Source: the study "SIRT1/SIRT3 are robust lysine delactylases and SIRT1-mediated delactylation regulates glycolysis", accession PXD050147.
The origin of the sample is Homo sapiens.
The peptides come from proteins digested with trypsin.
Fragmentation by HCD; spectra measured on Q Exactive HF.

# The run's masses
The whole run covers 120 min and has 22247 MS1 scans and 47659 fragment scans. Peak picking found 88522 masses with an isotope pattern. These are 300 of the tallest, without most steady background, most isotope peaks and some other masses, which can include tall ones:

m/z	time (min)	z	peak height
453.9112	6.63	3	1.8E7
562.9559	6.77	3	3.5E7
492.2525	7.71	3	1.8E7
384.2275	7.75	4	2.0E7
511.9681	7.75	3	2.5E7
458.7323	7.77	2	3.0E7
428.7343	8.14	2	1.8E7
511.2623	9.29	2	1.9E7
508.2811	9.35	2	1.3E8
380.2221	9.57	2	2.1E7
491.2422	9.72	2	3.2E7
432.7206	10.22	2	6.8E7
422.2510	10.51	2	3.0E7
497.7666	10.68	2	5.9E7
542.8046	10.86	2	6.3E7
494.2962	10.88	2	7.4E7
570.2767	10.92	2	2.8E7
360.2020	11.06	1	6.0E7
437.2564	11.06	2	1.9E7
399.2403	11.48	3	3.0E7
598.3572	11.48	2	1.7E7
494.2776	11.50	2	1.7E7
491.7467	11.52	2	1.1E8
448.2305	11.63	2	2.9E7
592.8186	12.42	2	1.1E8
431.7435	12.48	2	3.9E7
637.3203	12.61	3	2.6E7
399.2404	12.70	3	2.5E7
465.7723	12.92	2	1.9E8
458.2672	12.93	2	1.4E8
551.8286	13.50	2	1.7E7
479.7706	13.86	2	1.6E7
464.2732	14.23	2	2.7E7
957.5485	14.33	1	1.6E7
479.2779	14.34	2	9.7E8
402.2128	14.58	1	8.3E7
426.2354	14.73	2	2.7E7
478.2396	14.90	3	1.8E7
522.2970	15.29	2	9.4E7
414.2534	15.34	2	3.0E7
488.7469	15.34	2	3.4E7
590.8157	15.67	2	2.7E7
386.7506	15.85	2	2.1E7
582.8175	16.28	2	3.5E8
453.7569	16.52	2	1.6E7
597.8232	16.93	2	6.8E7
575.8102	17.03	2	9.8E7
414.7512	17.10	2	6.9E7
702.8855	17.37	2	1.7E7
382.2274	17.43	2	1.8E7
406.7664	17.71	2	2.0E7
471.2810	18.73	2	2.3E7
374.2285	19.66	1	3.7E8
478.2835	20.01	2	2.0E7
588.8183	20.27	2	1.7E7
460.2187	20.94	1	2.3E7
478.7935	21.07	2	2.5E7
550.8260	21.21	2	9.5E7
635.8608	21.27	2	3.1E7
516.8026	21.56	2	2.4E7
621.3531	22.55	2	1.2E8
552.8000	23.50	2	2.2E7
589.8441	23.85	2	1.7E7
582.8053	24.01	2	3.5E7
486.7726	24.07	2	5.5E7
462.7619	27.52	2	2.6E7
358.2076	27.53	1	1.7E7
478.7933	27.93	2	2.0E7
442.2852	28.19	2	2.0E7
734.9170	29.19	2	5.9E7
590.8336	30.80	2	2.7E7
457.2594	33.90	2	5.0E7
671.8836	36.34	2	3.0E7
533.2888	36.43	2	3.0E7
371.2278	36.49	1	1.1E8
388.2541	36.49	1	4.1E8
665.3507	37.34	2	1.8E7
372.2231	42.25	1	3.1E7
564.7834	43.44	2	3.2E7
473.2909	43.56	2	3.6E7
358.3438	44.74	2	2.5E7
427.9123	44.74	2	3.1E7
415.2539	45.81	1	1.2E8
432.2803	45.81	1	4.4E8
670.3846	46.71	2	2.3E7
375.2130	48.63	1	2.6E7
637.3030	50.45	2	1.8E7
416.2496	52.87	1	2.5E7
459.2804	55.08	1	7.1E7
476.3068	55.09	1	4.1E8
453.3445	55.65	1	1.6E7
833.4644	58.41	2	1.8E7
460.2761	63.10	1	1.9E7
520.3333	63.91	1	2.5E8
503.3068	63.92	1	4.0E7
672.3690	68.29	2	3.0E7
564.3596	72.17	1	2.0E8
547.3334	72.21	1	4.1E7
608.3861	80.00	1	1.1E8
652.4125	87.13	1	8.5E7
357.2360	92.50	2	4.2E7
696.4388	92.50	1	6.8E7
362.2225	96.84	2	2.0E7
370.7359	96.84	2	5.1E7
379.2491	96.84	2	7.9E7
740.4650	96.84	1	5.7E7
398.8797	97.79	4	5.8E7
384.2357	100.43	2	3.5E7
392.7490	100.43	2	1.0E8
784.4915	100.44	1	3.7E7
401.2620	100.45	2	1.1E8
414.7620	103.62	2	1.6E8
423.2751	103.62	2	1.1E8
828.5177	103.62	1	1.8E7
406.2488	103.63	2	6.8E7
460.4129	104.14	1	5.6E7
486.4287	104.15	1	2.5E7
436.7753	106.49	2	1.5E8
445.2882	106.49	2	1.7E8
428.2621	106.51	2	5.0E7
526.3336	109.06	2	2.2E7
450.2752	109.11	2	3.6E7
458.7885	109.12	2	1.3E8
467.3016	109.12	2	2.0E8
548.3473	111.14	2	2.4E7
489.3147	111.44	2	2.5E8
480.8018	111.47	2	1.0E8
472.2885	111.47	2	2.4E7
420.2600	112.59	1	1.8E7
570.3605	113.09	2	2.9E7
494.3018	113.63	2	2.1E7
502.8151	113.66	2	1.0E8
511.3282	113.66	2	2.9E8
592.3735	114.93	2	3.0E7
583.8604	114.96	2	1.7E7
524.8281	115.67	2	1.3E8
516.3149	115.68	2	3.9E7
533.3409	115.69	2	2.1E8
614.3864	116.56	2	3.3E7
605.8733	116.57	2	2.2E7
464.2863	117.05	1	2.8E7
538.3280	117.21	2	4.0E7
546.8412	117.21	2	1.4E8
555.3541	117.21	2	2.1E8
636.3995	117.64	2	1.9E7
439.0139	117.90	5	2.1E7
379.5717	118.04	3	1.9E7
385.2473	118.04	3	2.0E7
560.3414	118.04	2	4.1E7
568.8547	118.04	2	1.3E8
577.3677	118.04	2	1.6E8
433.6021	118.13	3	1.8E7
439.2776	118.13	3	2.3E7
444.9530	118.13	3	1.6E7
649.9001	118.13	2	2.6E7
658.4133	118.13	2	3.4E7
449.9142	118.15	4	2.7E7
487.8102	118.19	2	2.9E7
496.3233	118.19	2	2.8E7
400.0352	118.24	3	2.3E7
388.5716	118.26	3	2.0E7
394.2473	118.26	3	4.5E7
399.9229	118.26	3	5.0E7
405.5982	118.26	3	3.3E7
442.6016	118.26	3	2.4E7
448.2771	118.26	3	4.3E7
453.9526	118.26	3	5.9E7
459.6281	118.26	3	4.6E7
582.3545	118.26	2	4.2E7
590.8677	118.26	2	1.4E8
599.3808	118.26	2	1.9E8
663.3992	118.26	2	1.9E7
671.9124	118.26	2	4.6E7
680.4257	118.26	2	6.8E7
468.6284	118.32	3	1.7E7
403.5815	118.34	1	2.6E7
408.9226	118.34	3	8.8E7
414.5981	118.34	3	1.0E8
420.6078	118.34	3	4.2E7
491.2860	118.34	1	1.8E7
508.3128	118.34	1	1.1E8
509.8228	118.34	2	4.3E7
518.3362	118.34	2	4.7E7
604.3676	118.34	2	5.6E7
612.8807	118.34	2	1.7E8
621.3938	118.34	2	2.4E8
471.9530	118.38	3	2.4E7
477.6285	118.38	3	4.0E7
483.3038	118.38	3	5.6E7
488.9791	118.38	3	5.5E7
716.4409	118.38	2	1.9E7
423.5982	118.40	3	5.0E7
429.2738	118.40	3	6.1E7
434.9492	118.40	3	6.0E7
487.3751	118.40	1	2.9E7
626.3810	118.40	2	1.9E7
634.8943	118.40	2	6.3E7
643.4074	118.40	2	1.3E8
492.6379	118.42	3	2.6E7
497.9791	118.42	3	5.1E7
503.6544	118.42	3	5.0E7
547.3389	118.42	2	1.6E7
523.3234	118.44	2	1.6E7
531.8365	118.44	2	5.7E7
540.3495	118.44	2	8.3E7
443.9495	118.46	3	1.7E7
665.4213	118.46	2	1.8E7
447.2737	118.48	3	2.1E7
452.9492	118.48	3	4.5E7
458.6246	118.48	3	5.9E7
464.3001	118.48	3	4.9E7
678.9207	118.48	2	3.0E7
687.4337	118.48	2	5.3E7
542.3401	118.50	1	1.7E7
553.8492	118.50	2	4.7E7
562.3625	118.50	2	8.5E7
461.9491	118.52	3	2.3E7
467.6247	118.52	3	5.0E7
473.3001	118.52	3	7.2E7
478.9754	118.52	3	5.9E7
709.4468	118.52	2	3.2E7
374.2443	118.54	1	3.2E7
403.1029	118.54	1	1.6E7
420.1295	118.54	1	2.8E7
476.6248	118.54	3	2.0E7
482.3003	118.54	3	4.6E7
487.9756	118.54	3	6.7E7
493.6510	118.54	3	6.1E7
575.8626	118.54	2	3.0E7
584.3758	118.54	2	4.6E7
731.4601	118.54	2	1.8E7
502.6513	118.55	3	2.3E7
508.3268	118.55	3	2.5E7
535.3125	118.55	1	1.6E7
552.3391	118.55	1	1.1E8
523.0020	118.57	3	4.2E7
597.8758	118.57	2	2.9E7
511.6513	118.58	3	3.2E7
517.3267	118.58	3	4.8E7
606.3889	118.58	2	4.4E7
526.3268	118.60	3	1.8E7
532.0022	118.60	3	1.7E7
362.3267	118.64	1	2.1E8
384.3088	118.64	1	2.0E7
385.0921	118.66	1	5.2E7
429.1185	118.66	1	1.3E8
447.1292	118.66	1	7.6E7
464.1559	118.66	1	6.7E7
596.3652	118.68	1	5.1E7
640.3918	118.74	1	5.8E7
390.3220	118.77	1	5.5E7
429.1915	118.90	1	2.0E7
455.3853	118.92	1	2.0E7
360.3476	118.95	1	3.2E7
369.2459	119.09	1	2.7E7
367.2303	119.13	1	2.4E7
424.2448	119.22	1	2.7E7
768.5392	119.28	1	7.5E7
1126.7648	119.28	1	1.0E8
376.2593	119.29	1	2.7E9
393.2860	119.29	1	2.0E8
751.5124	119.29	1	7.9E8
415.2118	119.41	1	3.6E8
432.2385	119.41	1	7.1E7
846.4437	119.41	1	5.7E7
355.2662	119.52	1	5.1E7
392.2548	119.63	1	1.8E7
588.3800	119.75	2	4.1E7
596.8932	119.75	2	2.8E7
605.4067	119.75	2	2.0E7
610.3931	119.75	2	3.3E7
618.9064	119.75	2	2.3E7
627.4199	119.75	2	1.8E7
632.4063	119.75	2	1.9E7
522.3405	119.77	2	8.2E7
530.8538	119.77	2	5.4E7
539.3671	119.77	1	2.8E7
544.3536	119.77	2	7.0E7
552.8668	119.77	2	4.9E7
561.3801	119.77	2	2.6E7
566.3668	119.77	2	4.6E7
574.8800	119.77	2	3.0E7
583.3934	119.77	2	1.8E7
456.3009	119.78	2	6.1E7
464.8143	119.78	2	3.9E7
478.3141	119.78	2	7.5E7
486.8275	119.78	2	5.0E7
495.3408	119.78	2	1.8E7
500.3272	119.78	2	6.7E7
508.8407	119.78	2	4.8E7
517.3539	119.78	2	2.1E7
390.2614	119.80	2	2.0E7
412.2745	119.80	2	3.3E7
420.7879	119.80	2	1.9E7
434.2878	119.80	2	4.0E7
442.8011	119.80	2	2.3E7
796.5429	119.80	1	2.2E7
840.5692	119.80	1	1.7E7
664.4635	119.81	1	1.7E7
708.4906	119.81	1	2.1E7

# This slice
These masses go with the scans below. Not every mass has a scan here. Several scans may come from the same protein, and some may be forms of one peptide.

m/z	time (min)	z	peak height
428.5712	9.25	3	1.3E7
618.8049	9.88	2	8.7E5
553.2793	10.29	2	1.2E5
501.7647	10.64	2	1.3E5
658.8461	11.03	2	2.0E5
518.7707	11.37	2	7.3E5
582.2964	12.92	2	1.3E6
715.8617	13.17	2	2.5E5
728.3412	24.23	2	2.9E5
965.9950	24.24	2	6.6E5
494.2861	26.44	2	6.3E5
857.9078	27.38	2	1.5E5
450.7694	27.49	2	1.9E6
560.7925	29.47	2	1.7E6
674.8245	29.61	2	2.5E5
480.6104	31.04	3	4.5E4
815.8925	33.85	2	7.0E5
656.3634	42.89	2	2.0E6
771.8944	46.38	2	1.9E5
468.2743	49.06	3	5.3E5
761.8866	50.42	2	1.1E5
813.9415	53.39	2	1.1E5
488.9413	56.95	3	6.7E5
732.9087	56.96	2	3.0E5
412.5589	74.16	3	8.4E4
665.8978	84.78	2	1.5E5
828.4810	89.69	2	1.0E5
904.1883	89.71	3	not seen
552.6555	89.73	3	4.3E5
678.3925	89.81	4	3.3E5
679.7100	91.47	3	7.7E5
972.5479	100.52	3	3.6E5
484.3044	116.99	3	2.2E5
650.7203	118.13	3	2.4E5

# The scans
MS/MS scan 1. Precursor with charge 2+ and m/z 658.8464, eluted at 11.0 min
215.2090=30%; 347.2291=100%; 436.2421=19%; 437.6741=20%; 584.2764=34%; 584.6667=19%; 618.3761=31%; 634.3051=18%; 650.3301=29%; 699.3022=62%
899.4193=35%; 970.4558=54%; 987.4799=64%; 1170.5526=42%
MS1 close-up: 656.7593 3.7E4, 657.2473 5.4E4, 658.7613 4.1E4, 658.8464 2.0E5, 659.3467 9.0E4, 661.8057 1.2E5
Potential peptides:
  RPASGDDLSAK[+72.0211]K	toss-up, 40%
  other	toss-up, 60%
Protein: DCN1-like protein 4 (DCUN1D4, Q92564), if the peptide is right
Peak labels:
347.2291,y2
699.3022,b7
970.4558,b10
899.4193,b9
584.2764,b6
618.3761,y5
650.3301,p-NH3++

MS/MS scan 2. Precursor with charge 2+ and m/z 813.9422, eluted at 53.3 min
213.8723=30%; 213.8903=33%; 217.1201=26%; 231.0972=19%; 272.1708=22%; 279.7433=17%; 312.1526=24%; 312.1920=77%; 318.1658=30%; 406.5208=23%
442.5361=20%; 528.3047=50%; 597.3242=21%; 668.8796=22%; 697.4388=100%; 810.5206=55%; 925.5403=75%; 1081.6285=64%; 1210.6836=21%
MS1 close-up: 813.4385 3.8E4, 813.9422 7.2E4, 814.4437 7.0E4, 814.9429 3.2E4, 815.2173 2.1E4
Potential peptides:
  SDITEGVDIPK[+72.0211]KPR	long shot, 20%
  SDITEGVDIPKK[+72.0211]PR	long shot, 20%
  other	toss-up, 60%
Protein: Integrator complex subunit 12 (INTS12, Q96CB8), if the peptide is right
Peak labels (best match):
697.4388,y5
925.5403,y7
1081.6285,y9
810.5206,y6
272.1708,y2
597.3242,y10-NH3++
1210.6836,y10
231.0972,int TE

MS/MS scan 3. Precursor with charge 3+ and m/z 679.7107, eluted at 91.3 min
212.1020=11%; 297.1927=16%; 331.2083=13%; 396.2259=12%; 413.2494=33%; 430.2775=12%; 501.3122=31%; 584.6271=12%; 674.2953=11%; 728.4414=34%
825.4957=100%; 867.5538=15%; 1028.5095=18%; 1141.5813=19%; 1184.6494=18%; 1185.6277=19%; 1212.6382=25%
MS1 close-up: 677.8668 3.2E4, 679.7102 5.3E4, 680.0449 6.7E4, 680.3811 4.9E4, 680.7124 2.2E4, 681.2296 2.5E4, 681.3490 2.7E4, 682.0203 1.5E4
Potential peptides:
  DSDK[+72.0211]RPSLGLAPGGLAVVGR	toss-up, 40%
  other	toss-up, 60%
Protein: Isoform 3 of Protein Wiz (WIZ, O95785-3) (or a close relative), if the peptide is right
Peak labels:
825.4957,y9
728.4414,y8
413.2494,y9++
501.3122,y5
1212.6382,b11
1141.5813,b10
1028.5095,b9
331.2083,y3
430.2775,y4
396.2259,int PGGLA
212.1020,int PGG

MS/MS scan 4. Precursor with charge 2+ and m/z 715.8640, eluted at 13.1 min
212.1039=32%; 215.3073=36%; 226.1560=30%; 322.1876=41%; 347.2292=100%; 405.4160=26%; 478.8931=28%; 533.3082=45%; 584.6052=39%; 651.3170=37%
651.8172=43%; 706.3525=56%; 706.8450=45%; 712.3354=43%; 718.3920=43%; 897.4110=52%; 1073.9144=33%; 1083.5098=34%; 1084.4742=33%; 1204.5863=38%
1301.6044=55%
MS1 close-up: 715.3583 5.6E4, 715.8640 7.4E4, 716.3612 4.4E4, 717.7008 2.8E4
Potential peptides:
  KPNEGADGQWK[+72.0211]K picked at isotope +1	long shot, 30%
  KPNEGADGQWKK[+72.0211] picked at isotope +1	long shot, 5%
  other	likely, 65%
Protein: SERPINE1 mRNA-binding protein 1 (SERBP1, Q8NC51), if the peptide is right
Peak labels (best match):
347.2292,y2
706.3525,p-H2O++
1301.6044,y11
897.4110,b9
706.8450,p-NH3++
533.3082,y3
651.8172,y11++ 13C
718.3920,y5
712.3354,b7
322.1876,b3-H2O
651.3170,y11++
212.1039,int PN
226.1560,b2

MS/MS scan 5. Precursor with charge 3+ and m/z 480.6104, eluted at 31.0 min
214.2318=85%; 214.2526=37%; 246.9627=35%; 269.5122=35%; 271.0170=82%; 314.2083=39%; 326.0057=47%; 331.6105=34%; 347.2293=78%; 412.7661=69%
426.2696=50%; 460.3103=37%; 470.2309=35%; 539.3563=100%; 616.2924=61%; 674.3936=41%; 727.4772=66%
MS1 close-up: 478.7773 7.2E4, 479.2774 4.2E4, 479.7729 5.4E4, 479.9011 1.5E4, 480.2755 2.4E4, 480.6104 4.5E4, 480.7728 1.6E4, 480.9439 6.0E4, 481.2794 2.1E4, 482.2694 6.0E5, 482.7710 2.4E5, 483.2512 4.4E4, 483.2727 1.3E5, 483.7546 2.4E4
Potential peptides:
  KEETQPPVALK[+72.0211]K	long shot, 35%
  other	likely, 65%
Protein: SERPINE1 mRNA-binding protein 1 (SERBP1, Q8NC51), if the peptide is right
Peak labels:
347.2293,y2
412.7661,y7++
727.4772,y6
616.2924,b5
460.3103,y3
470.2309,b4-H2O

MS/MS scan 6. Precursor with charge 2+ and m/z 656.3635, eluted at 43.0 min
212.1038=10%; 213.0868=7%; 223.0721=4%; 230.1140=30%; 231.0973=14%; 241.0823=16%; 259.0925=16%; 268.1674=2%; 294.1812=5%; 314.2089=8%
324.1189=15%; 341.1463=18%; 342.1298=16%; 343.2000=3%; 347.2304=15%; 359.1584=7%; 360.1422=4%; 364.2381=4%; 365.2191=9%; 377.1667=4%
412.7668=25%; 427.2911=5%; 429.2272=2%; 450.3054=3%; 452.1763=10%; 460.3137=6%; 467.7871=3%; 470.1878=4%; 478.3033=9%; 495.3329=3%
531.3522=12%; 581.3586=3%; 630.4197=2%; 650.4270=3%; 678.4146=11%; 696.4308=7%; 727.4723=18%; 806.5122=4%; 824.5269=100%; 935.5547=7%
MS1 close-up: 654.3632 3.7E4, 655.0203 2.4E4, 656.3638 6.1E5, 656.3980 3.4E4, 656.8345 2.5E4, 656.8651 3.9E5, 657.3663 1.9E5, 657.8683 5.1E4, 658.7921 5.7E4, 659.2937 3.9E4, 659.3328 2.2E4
Potential peptides:
  EETQPPVALK[+72.0211]K	very likely, 90%
Protein: SERPINE1 mRNA-binding protein 1 (SERBP1, Q8NC51)
Peak labels:
824.5269,y7
230.1140,int TQ
412.7668,y7++
727.4723,y6
341.1463,int ETQ-H2O
259.0925,b2
241.0823,b2-H2O
342.1298,b3-H2O
347.2304,y2
231.0973,a2
531.3522,y4
212.1038,int TQ-H2O
365.2191,int PPVA
478.3033,int PPVAL
314.2089,int LK[+72.0211]
359.1584,int ETQ
935.5547,y8-NH3
460.3137,y3
294.1812,int PPV
364.2381,y6++
470.1878,b4-H2O
360.1422,b3
630.4197,y5
268.1674,int PVA

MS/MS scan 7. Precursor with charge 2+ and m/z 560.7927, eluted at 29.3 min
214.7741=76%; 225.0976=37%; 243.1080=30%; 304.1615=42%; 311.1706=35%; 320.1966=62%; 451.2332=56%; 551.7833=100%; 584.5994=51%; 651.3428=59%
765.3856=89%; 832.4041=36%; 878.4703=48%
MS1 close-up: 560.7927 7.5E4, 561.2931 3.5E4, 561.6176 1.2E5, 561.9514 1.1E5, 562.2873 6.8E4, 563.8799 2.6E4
Potential peptides:
  QNINK[+72.0211]FER	very likely, 90%
Protein: Isoform 3 of Protein Wiz (WIZ, O95785-3) (or a close relative)
Peak labels:
551.7833,p-H2O++
765.3856,y5
651.3428,y4
451.2332,y3
878.4703,y6
304.1615,y2
225.0976,b2-H2O
243.1080,b2

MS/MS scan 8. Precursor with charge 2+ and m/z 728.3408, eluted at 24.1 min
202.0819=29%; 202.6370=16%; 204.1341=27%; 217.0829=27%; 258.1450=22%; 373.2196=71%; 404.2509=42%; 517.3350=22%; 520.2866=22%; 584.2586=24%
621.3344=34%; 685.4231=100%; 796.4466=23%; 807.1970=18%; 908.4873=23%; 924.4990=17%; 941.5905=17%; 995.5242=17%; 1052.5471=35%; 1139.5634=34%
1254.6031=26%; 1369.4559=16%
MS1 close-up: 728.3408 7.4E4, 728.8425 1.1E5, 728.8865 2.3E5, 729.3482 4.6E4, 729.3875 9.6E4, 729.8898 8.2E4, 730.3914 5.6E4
Potential peptides:
  NSDSGSSK[+72.0211]TFPTR	very likely, 90%
Protein: Pumilio homolog 3 (PUM3, Q15397)
Peak labels:
373.2196,y3
1052.5471,y9
1139.5634,y10
621.3344,y5
202.0819,b2
1254.6031,y11
908.4873,y7
520.2866,y4
995.5242,y8

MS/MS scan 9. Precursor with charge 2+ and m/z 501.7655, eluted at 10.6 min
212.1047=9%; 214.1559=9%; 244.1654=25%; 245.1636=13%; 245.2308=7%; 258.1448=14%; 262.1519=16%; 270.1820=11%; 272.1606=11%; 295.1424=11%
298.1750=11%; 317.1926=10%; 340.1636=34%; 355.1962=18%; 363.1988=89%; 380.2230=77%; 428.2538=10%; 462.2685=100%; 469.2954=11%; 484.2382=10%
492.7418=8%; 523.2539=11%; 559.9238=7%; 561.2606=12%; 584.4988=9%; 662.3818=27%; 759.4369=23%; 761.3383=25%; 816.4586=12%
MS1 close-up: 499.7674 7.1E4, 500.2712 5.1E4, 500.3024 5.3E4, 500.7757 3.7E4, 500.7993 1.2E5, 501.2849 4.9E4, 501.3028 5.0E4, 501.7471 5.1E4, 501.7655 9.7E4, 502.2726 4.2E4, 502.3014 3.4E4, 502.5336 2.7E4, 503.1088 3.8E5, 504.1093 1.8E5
Potential peptides:
  EGGPK[+72.0211]VTSR	likely, 75%
  other	long shot, 25%
Protein: Pumilio homolog 3 (PUM3, Q15397), if the peptide is right
Peak labels:
462.2685,y4
363.1988,y3
380.2230,y6++
662.3818,y5
759.4369,y6
355.1962,int GPK[+72.0211]
262.1519,y2
816.4586,y7
298.1750,int PK[+72.0211]
523.2539,b5-H2O
270.1820,int PK[+72.0211]-CO
212.1047,int GGP

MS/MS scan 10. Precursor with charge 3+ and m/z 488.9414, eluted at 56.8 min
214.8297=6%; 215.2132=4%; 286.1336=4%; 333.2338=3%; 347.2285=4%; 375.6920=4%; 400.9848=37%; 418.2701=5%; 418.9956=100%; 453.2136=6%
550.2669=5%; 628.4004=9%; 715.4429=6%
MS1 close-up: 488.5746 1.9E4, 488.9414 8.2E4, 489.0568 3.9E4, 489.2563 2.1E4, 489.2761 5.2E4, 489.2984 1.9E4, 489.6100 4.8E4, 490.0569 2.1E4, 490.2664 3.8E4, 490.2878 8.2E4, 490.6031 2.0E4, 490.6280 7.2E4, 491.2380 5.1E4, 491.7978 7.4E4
Potential peptides:
  SPSDLHISPLAK[+72.0211]K	toss-up, 40%
  other	toss-up, 60%
Protein: Isoform 3 of Protein Wiz (WIZ, O95785-3) (or a close relative), if the peptide is right
Peak labels:
628.4004,y5
715.4429,y6
418.2701,y3
347.2285,y2
375.6920,b7++

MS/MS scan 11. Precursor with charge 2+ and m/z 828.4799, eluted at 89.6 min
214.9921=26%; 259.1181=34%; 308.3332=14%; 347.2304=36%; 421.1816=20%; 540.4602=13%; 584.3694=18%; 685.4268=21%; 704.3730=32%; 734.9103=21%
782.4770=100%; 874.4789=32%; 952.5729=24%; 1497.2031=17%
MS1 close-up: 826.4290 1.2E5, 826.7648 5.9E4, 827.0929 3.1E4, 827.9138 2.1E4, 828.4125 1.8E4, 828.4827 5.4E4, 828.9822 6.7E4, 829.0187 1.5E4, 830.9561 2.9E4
Potential peptides:
  GLPDAHLGLPPGLAK[+72.0211]K	long shot, 35%
  other	likely, 65%
Protein: Isoform 3 of Protein Wiz (WIZ, O95785-3) (or a close relative), if the peptide is right
Peak labels:
782.4770,y7
347.2304,y2
704.3730,b7
874.4789,b9
952.5729,y9
734.9103,y14-NH3++
685.4268,y6
421.1816,int PDAH

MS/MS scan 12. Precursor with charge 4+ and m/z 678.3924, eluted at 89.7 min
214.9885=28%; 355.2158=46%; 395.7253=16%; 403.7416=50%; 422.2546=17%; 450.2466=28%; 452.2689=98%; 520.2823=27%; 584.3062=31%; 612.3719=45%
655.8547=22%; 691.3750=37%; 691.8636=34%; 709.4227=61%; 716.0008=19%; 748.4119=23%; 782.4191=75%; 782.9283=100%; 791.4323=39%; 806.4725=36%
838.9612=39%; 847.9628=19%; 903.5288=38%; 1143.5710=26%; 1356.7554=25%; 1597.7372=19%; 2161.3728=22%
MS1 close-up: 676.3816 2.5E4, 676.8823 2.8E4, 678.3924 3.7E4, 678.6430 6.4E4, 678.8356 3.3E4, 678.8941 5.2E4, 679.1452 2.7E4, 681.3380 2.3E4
Potential peptides:
  GALAHPGRPPPTSAALSLLPPPPPAK[+72.0211]K	long shot, 35%
  GALAHPGRPPPTSAALSLLPPPPPAKK[+72.0211]	long shot, 5%
  other	toss-up, 60%
Protein: Isoform 3 of Protein Wiz (WIZ, O95785-3), if the peptide is right
Peak labels (best match):
452.2689,y8++
782.4191,b17-H2O++
709.4227,y6
403.7416,y7++
355.2158,y6++
612.3719,y5
838.9612,b18-H2O++
791.4323,b17++
903.5288,y8
691.3750,b15++
806.4725,y7
450.2466,b5
655.8547,b14++
847.9628,b18++
422.2546,a5

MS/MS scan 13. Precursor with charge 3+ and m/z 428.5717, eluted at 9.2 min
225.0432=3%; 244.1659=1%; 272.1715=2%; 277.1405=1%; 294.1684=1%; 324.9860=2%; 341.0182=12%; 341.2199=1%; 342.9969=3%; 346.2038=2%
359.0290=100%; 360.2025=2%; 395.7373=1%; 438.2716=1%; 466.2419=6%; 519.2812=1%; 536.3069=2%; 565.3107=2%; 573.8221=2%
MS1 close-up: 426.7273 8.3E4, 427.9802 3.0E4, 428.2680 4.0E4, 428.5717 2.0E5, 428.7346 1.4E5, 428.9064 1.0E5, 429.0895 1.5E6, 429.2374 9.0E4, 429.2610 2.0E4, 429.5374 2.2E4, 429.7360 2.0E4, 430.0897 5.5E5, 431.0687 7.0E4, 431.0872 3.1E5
Potential peptides:
  HRPQK[+72.0211]VGAYR	toss-up, 40%
  other	toss-up, 60%
Protein: Isoform 3 of Protein Wiz (WIZ, O95785-3) (or a close relative), if the peptide is right
Peak labels:
466.2419,y4
565.3107,y5
360.2025,b5++
573.8221,y9++
294.1684,b2
519.2812,b4
277.1405,b2-NH3

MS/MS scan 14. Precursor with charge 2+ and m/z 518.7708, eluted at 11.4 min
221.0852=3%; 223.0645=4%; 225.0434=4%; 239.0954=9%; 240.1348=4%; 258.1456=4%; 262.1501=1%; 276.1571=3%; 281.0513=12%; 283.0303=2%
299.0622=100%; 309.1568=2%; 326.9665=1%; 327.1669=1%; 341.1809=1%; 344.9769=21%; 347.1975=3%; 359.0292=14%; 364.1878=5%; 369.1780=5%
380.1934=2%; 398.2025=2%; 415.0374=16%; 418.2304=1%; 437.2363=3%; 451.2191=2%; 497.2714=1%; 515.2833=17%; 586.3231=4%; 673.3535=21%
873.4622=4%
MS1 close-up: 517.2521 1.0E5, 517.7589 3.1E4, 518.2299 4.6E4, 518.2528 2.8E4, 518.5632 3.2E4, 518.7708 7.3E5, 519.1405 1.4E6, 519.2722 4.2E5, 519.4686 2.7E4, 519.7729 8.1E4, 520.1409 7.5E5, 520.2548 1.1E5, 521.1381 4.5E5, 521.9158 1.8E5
Potential peptides:
  YK[+72.0211]SAPAAEK	very likely, 90%
Protein: GATA zinc finger domain-containing protein 1 (GATAD1, Q8WUU5)
Peak labels:
673.3535,y7
515.2833,y5
364.1878,b2
369.1780,int PAAE
240.1348,int APA
873.4622,y8
586.3231,y6
258.1456,y5++
347.1975,y3
437.2363,y8++
276.1571,y2
451.2191,b3
497.2714,y5-H2O
327.1669,int SAPA
418.2304,y4

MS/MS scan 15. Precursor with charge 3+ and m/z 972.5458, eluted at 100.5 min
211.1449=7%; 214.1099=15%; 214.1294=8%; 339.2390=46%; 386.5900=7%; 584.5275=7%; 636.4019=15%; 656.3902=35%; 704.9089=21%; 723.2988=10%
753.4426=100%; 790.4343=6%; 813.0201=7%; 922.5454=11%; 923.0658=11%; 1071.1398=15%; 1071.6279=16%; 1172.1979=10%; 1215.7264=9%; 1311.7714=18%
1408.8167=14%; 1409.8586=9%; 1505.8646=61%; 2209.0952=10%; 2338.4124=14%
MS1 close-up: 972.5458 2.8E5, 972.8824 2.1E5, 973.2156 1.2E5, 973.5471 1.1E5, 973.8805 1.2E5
Potential peptides: unassigned

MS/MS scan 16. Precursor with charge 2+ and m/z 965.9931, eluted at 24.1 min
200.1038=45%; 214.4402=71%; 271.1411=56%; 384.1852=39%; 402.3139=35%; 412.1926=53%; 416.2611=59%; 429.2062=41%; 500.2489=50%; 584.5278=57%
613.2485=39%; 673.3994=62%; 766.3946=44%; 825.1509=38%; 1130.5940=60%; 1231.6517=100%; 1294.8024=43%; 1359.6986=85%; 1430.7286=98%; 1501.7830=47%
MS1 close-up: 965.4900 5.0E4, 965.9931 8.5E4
Potential peptides:
  SAAQAAAQTNSNAAGK[+72.0211]QLR picked at isotope +1	toss-up, 40%
  other	toss-up, 60%
Protein: SERPINE1 mRNA-binding protein 1 (SERBP1, Q8NC51), if the peptide is right
Peak labels:
1231.6517,y11
1430.7286,y13
1359.6986,y12
673.3994,y5
1130.5940,y10
416.2611,y3
271.1411,int AAQ
500.2489,b6
1501.7830,y14
200.1038,int AQ
429.2062,b5

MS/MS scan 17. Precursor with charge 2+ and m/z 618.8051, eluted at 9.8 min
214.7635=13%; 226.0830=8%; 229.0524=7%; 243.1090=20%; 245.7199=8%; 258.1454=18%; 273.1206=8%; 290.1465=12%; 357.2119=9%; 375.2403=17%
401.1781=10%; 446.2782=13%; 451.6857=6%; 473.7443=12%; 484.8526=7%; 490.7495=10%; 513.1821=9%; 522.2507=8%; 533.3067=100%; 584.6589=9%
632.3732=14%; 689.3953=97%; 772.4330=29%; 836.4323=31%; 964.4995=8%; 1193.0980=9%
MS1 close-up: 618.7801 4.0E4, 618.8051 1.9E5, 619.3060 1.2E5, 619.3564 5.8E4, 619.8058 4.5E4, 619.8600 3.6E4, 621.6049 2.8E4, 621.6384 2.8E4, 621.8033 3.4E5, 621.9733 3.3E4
Potential peptides:
  SANQM[+15.9949]GVSAK[+72.0211]R	very likely, 90%
Protein: Mediator of RNA polymerase II transcription subunit 27 (MED27, Q6P2C8)
Peak labels:
533.3067,y4
689.3953,y6
836.4323,y7
772.4330,y7-CH4SO
243.1090,int NQ
258.1454,int VSA
375.2403,y2
632.3732,y5
446.2782,y3
473.7443,y8-H2O++
401.1781,b4
964.4995,y8
273.1206,b3

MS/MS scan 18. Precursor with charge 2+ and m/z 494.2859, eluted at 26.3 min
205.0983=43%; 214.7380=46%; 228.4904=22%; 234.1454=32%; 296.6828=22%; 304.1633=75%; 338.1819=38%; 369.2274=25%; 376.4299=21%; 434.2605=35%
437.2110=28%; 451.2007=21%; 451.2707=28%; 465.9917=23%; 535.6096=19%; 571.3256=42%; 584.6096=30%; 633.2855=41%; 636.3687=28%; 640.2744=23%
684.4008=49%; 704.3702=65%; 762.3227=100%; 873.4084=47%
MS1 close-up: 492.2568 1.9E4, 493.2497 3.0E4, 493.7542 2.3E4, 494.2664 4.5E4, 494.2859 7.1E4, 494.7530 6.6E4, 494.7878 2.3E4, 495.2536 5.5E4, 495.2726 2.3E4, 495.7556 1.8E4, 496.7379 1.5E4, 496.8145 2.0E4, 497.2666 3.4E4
Potential peptides:
  GFVLHK[+72.0211]SK	likely, 75%
  other	long shot, 25%
Protein: SERPINE1 mRNA-binding protein 1 (SERBP1, Q8NC51), if the peptide is right
Peak labels:
304.1633,b3
684.4008,y5
205.0983,b2
571.3256,y4
434.2605,y3
234.1454,y2

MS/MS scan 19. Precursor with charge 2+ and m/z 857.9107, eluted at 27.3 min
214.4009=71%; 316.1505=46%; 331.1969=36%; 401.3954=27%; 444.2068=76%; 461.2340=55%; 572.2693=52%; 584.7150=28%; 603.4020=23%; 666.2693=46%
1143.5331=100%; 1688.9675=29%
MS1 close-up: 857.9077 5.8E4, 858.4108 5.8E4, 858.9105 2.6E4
Potential peptides:
  K[+72.0211]DQQPGPAGGGGDFPSK	toss-up, 40%
  other	toss-up, 60%
Protein: Isoform 5 of Splicing factor 1 (SF1, Q15637-5), if the peptide is right
Peak labels:
1143.5331,y13
444.2068,b3
461.2340,y4-NH3
572.2693,b4
316.1505,b2
331.1969,y3

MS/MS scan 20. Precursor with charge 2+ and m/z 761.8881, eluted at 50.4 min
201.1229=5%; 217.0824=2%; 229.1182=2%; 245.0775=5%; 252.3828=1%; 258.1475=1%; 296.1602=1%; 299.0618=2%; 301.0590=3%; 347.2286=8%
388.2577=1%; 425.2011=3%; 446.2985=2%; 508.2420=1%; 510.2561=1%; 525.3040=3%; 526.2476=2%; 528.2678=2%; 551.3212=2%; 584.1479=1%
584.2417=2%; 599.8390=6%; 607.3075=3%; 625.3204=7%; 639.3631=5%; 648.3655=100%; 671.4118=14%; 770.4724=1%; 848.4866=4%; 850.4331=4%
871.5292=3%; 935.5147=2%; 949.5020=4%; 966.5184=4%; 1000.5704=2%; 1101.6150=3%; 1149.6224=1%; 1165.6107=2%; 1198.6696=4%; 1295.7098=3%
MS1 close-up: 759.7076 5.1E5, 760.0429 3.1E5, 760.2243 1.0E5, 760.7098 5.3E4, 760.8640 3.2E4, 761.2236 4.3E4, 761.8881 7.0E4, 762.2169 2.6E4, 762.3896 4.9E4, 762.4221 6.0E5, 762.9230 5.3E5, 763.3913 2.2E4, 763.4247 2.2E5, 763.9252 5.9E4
Potential peptides:
  DELTESPK[+72.0211]YIQK	toss-up, 40%
  other	toss-up, 60%
Protein: SERPINE1 mRNA-binding protein 1 (SERBP1, Q8NC51), if the peptide is right
Peak labels:
245.0775,b2
848.4866,y6
217.0824,a2
1165.6107,y9
935.5147,y7
551.3212,y4
388.2577,y3
258.1475,y2-NH3

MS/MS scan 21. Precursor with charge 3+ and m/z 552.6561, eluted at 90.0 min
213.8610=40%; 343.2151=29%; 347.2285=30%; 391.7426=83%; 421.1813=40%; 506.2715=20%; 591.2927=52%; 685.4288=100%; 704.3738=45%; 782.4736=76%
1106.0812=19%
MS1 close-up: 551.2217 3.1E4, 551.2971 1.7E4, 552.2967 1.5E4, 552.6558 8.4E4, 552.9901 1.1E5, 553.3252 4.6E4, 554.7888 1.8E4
Potential peptides:
  GLPDAHLGLPPGLAK[+72.0211]K	long shot, 35%
  other	likely, 65%
Protein: Isoform 3 of Protein Wiz (WIZ, O95785-3) (or a close relative), if the peptide is right
Peak labels:
685.4288,y6
391.7426,y7++
782.4736,y7
591.2927,b6
704.3738,b7
421.1813,int PDAH
347.2285,y2
343.2151,y6++

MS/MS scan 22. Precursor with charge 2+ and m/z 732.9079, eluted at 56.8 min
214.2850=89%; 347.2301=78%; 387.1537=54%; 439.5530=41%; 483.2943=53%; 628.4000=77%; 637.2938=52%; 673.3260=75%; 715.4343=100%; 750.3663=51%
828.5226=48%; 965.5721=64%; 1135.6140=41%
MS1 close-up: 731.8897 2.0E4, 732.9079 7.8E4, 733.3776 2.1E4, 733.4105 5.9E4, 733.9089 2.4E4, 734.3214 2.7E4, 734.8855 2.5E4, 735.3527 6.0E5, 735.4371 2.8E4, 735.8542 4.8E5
Potential peptides:
  SPSDLHISPLAK[+72.0211]K	very likely, 85%
  other	long shot, 15%
Protein: Isoform 3 of Protein Wiz (WIZ, O95785-3) (or a close relative)
Peak labels:
715.4343,y6
347.2301,y2
628.4000,y5
965.5721,y8
387.1537,b4
483.2943,y8++
637.2938,b6
750.3663,b7
828.5226,y7

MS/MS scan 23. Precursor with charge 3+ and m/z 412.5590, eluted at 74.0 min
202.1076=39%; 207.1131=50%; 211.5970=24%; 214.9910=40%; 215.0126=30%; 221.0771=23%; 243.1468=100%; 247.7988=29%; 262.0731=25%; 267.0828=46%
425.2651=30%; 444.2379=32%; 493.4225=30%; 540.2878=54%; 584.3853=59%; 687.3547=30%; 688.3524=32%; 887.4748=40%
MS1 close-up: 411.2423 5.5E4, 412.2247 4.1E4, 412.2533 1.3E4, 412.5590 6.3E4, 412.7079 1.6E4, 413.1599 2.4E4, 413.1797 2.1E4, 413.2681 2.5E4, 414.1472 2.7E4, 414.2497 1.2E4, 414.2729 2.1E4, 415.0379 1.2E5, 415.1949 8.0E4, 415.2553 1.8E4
Potential peptides:
  ISFK[+72.0211]FDHLR picked at isotope +1	very likely, 90%
Protein: F-actin-capping protein subunit alpha-1 (CAPZA1, P52907)
Peak labels:
540.2878,y4
887.4748,y6
688.3524,y5 13C
444.2379,y6++
425.2651,y3
687.3547,y5

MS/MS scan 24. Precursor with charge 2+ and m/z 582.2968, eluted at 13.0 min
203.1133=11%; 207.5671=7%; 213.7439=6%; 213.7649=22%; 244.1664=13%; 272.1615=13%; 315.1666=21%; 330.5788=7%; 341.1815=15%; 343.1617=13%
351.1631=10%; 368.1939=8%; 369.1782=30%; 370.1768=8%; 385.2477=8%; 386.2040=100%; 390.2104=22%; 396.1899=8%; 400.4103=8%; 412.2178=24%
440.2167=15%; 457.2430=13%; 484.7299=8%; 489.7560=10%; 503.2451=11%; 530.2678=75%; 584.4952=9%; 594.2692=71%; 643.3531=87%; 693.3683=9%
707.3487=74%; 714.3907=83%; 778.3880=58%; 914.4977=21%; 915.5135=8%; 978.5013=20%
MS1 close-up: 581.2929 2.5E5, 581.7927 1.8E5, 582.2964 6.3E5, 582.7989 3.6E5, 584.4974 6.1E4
Potential peptides:
  ANK[+72.0211]ALGM[+15.9949]GGTR	very likely, 90%
Protein: Deoxynucleotidyltransferase terminal-interacting protein 1 (DNTTIP1, Q9H147)
Peak labels:
386.2040,b3
643.3531,y7-CH4SO
714.3907,y8-CH4SO
530.2678,y6-CH4SO
707.3487,y7
594.2692,y6
778.3880,y8
369.1782,b3-NH3
390.2104,y4
315.1666,int NK[+72.0211]
978.5013,y9
440.2167,b4-NH3
457.2430,b4
244.1664,int K[+72.0211]A-CO
272.1615,int K[+72.0211]A
489.7560,y9++
368.1939,b3-H2O
385.2477,int K[+72.0211]AL

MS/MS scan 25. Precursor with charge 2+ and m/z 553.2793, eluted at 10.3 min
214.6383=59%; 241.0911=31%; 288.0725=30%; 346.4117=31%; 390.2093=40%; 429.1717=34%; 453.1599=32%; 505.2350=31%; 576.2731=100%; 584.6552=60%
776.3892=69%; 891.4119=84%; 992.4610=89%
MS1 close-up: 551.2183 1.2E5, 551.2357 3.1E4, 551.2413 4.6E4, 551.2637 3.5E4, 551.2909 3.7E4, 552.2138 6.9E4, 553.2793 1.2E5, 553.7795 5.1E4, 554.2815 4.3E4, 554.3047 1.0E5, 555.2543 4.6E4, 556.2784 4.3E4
Potential peptides:
  ITDK[+72.0211]ADTNR	very likely, 90%
Protein: Synaptosomal-associated protein 23 (SNAP23, O00161)
Peak labels:
576.2731,y5
992.4610,y8
891.4119,y7
776.3892,y6
390.2093,y3
505.2350,y4

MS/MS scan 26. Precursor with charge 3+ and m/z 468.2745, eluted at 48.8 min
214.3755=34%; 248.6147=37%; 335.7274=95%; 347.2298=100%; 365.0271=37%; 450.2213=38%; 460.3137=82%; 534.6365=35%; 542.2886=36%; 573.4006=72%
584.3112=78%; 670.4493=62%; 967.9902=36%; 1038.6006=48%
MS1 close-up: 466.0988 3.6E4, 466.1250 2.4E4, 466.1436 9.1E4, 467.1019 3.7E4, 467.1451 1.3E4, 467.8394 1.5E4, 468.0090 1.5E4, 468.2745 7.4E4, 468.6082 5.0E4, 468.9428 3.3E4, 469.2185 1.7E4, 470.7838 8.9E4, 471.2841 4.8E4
Potential peptides:
  GLGHPPSSPLLK[+72.0211]K	long shot, 30%
  GLGHPPSSPLLKK[+72.0211]	long shot, 5%
  other	likely, 65%
Protein: Isoform 3 of Protein Wiz (WIZ, O95785-3) (or a close relative), if the peptide is right
Peak labels (best match):
347.2298,y2
335.7274,y5++
460.3137,y3
573.4006,y4
670.4493,y5
1038.6006,y9

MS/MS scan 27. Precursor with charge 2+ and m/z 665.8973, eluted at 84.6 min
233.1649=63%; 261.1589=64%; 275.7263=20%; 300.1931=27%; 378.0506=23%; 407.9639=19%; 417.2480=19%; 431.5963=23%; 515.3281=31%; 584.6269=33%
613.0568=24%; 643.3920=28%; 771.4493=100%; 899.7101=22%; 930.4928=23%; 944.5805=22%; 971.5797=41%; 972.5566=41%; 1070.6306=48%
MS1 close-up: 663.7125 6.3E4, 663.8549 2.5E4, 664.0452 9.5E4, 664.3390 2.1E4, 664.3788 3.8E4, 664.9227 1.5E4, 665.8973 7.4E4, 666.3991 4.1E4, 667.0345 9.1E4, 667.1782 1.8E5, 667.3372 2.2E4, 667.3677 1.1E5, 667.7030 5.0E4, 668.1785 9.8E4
Potential peptides:
  FLVK[+72.0211]GAQGGLLR	very likely, 90%
Protein: DNA oxidative demethylase ALKBH2 (ALKBH2, Q6NS38)
Peak labels:
771.4493,y8
261.1589,b2
233.1649,a2
1070.6306,y10
971.5797,y9
515.3281,y5
643.3920,y6
300.1931,int VK[+72.0211]
930.4928,b9

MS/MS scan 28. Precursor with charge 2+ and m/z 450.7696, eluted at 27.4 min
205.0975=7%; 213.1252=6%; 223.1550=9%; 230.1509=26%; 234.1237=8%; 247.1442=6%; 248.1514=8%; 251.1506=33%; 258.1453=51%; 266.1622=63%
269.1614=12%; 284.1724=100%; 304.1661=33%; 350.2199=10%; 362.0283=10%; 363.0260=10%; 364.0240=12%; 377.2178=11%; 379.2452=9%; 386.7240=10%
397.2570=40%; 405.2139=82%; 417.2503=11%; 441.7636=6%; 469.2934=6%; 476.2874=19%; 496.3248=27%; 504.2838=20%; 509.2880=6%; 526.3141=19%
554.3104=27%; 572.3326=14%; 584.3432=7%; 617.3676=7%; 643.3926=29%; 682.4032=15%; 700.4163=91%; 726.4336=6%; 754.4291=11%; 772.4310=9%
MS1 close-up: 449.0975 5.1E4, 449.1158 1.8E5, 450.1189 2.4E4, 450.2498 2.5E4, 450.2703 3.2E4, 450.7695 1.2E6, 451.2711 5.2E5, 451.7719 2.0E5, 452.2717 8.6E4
Potential peptides:
  K[+72.0211]GFVLHK	very likely, 90%
Protein: SERPINE1 mRNA-binding protein 1 (SERBP1, Q8NC51)
Peak labels:
284.1724,y2
700.4163,y6
405.2139,b3
266.1622,y2-H2O
258.1453,b2
397.2570,y3
304.1661,int GFV
251.1506,int LH
643.3926,y5
496.3248,y4
230.1509,a2
504.2838,b4
476.2874,a4
417.2503,int GFVL
377.2178,a3
754.4291,b6
350.2199,int VLH
379.2452,y3-H2O
223.1550,int LH-CO
617.3676,b5
205.0975,int GF
247.1442,int FV
441.7636,p-H2O++
726.4336,a6

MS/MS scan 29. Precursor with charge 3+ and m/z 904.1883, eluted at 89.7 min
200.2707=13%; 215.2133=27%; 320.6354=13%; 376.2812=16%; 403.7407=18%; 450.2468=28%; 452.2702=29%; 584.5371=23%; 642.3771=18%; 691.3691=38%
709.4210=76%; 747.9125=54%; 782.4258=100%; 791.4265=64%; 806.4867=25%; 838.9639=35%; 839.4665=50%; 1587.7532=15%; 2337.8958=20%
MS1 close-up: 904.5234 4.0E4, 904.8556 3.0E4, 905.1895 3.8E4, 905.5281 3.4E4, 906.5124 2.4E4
Potential peptides:
  GALAHPGRPPPTSAALSLLPPPPPAKK[+72.0211]	long shot, 25%
  GALAHPGRPPPTSAALSLLPPPPPAK[+72.0211]K	long shot, 15%
  other	toss-up, 60%
Protein: Isoform 3 of Protein Wiz (WIZ, O95785-3), if the peptide is right
Peak labels (best match):
782.4258,b17-H2O++
709.4210,y6
791.4265,b17++
747.9125,b16++
839.4665,b9-H2O
691.3691,b15++
838.9639,b18-H2O++
452.2702,y8++
450.2468,b5
806.4867,y7
403.7407,y7++

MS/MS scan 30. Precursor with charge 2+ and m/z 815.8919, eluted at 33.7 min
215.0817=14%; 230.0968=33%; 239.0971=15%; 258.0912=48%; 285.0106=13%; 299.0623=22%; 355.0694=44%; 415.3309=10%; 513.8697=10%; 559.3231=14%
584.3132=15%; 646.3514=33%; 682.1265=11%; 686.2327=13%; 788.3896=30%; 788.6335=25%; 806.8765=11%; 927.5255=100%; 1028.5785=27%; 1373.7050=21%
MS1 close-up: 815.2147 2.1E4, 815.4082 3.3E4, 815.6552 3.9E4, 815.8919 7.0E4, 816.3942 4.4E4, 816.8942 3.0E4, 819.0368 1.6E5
Potential peptides:
  PC[+57.0215]SEETPAISPSK[+72.0211]R	toss-up, 40%
  other	toss-up, 60%
Protein: a variant or close relative of Deoxyuridine 5'-triphosphate nucleotidohydrolase, mitochondrial (DUT, P33316), if the peptide is right
Peak labels:
927.5255,y8
258.0912,b2
646.3514,y5
230.0968,a2
1028.5785,y9
1373.7050,y12
559.3231,y4
806.8765,p-H2O++

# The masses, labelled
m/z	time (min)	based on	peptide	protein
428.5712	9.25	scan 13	HRPQK[+72.0211]VGAYR (only a guess)	WIZ (or a close relative), if the peptide is right
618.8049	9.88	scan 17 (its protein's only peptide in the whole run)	SANQM[+15.9949]GVSAK[+72.0211]R	MED27 (rests on one peptide)
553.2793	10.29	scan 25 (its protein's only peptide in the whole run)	ITDK[+72.0211]ADTNR	SNAP23 (rests on one peptide)
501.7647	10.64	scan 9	EGGPK[+72.0211]VTSR (uncertain)	PUM3, if the peptide is right
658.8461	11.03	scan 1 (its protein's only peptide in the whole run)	RPASGDDLSAK[+72.0211]K (only a guess)	DCUN1D4, if the peptide is right (rests on one peptide)
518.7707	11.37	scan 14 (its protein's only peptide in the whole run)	YK[+72.0211]SAPAAEK	GATAD1 (rests on one peptide)
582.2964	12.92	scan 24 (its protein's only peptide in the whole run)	ANK[+72.0211]ALGM[+15.9949]GGTR	DNTTIP1 (rests on one peptide)
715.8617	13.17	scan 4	KPNEGADGQWK[+72.0211]K picked at isotope +1 (only a guess)	SERBP1, if the peptide is right
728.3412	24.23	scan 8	NSDSGSSK[+72.0211]TFPTR	PUM3
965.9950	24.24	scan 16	SAAQAAAQTNSNAAGK[+72.0211]QLR picked at isotope +1 (only a guess)	SERBP1, if the peptide is right
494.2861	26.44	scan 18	GFVLHK[+72.0211]SK (uncertain)	SERBP1, if the peptide is right
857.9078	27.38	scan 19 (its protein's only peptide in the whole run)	K[+72.0211]DQQPGPAGGGGDFPSK (only a guess)	SF1, if the peptide is right (rests on one peptide)
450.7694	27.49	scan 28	K[+72.0211]GFVLHK	SERBP1
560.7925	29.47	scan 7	QNINK[+72.0211]FER	WIZ (or a close relative)
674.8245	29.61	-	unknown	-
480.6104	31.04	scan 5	KEETQPPVALK[+72.0211]K (only a guess)	SERBP1, if the peptide is right
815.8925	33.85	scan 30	PC[+57.0215]SEETPAISPSK[+72.0211]R (only a guess)	a variant or close relative of DUT, if the peptide is right
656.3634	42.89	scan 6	EETQPPVALK[+72.0211]K	SERBP1
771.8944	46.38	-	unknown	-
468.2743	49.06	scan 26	GLGHPPSSPLLK[+72.0211]K (only a guess)	WIZ (or a close relative), if the peptide is right
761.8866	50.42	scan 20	DELTESPK[+72.0211]YIQK (only a guess)	SERBP1, if the peptide is right
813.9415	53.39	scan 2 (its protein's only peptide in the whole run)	SDITEGVDIPK[+72.0211]KPR (only a guess)	INTS12, if the peptide is right (rests on one peptide)
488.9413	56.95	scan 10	SPSDLHISPLAK[+72.0211]K (only a guess)	WIZ (or a close relative), if the peptide is right
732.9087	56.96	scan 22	SPSDLHISPLAK[+72.0211]K	WIZ (or a close relative)
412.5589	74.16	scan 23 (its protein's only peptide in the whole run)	ISFK[+72.0211]FDHLR picked at isotope +1	CAPZA1 (rests on one peptide)
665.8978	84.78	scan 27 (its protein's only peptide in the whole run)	FLVK[+72.0211]GAQGGLLR	ALKBH2 (rests on one peptide)
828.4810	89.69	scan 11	GLPDAHLGLPPGLAK[+72.0211]K (only a guess)	WIZ (or a close relative), if the peptide is right
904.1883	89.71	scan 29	GALAHPGRPPPTSAALSLLPPPPPAKK[+72.0211] (only a guess)	WIZ, if the peptide is right
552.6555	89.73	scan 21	GLPDAHLGLPPGLAK[+72.0211]K (only a guess)	WIZ (or a close relative), if the peptide is right
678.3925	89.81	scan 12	GALAHPGRPPPTSAALSLLPPPPPAK[+72.0211]K (only a guess)	WIZ, if the peptide is right
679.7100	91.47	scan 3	DSDK[+72.0211]RPSLGLAPGGLAVVGR (only a guess)	WIZ (or a close relative), if the peptide is right
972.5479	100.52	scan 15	unknown	-
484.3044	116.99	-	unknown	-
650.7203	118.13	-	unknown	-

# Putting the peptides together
- Scans 6 and 28: 2 peptides of SERPINE1 mRNA-binding protein 1 (SERBP1, Q8NC51). These scans cover residues 93-103 and 321-327 of its 408 residues. Scans 4, 5, 16, 18 and 20 may belong here too.
- Scans 7 and 22: 2 peptides of Isoform 3 of Protein Wiz (WIZ, O95785-3). These scans cover residues 441-453 and 844-851 of its 965 residues. Each could also come from a close relative. Scans 3, 10, 11, 12, 13, 21, 26 and 29 may belong here too.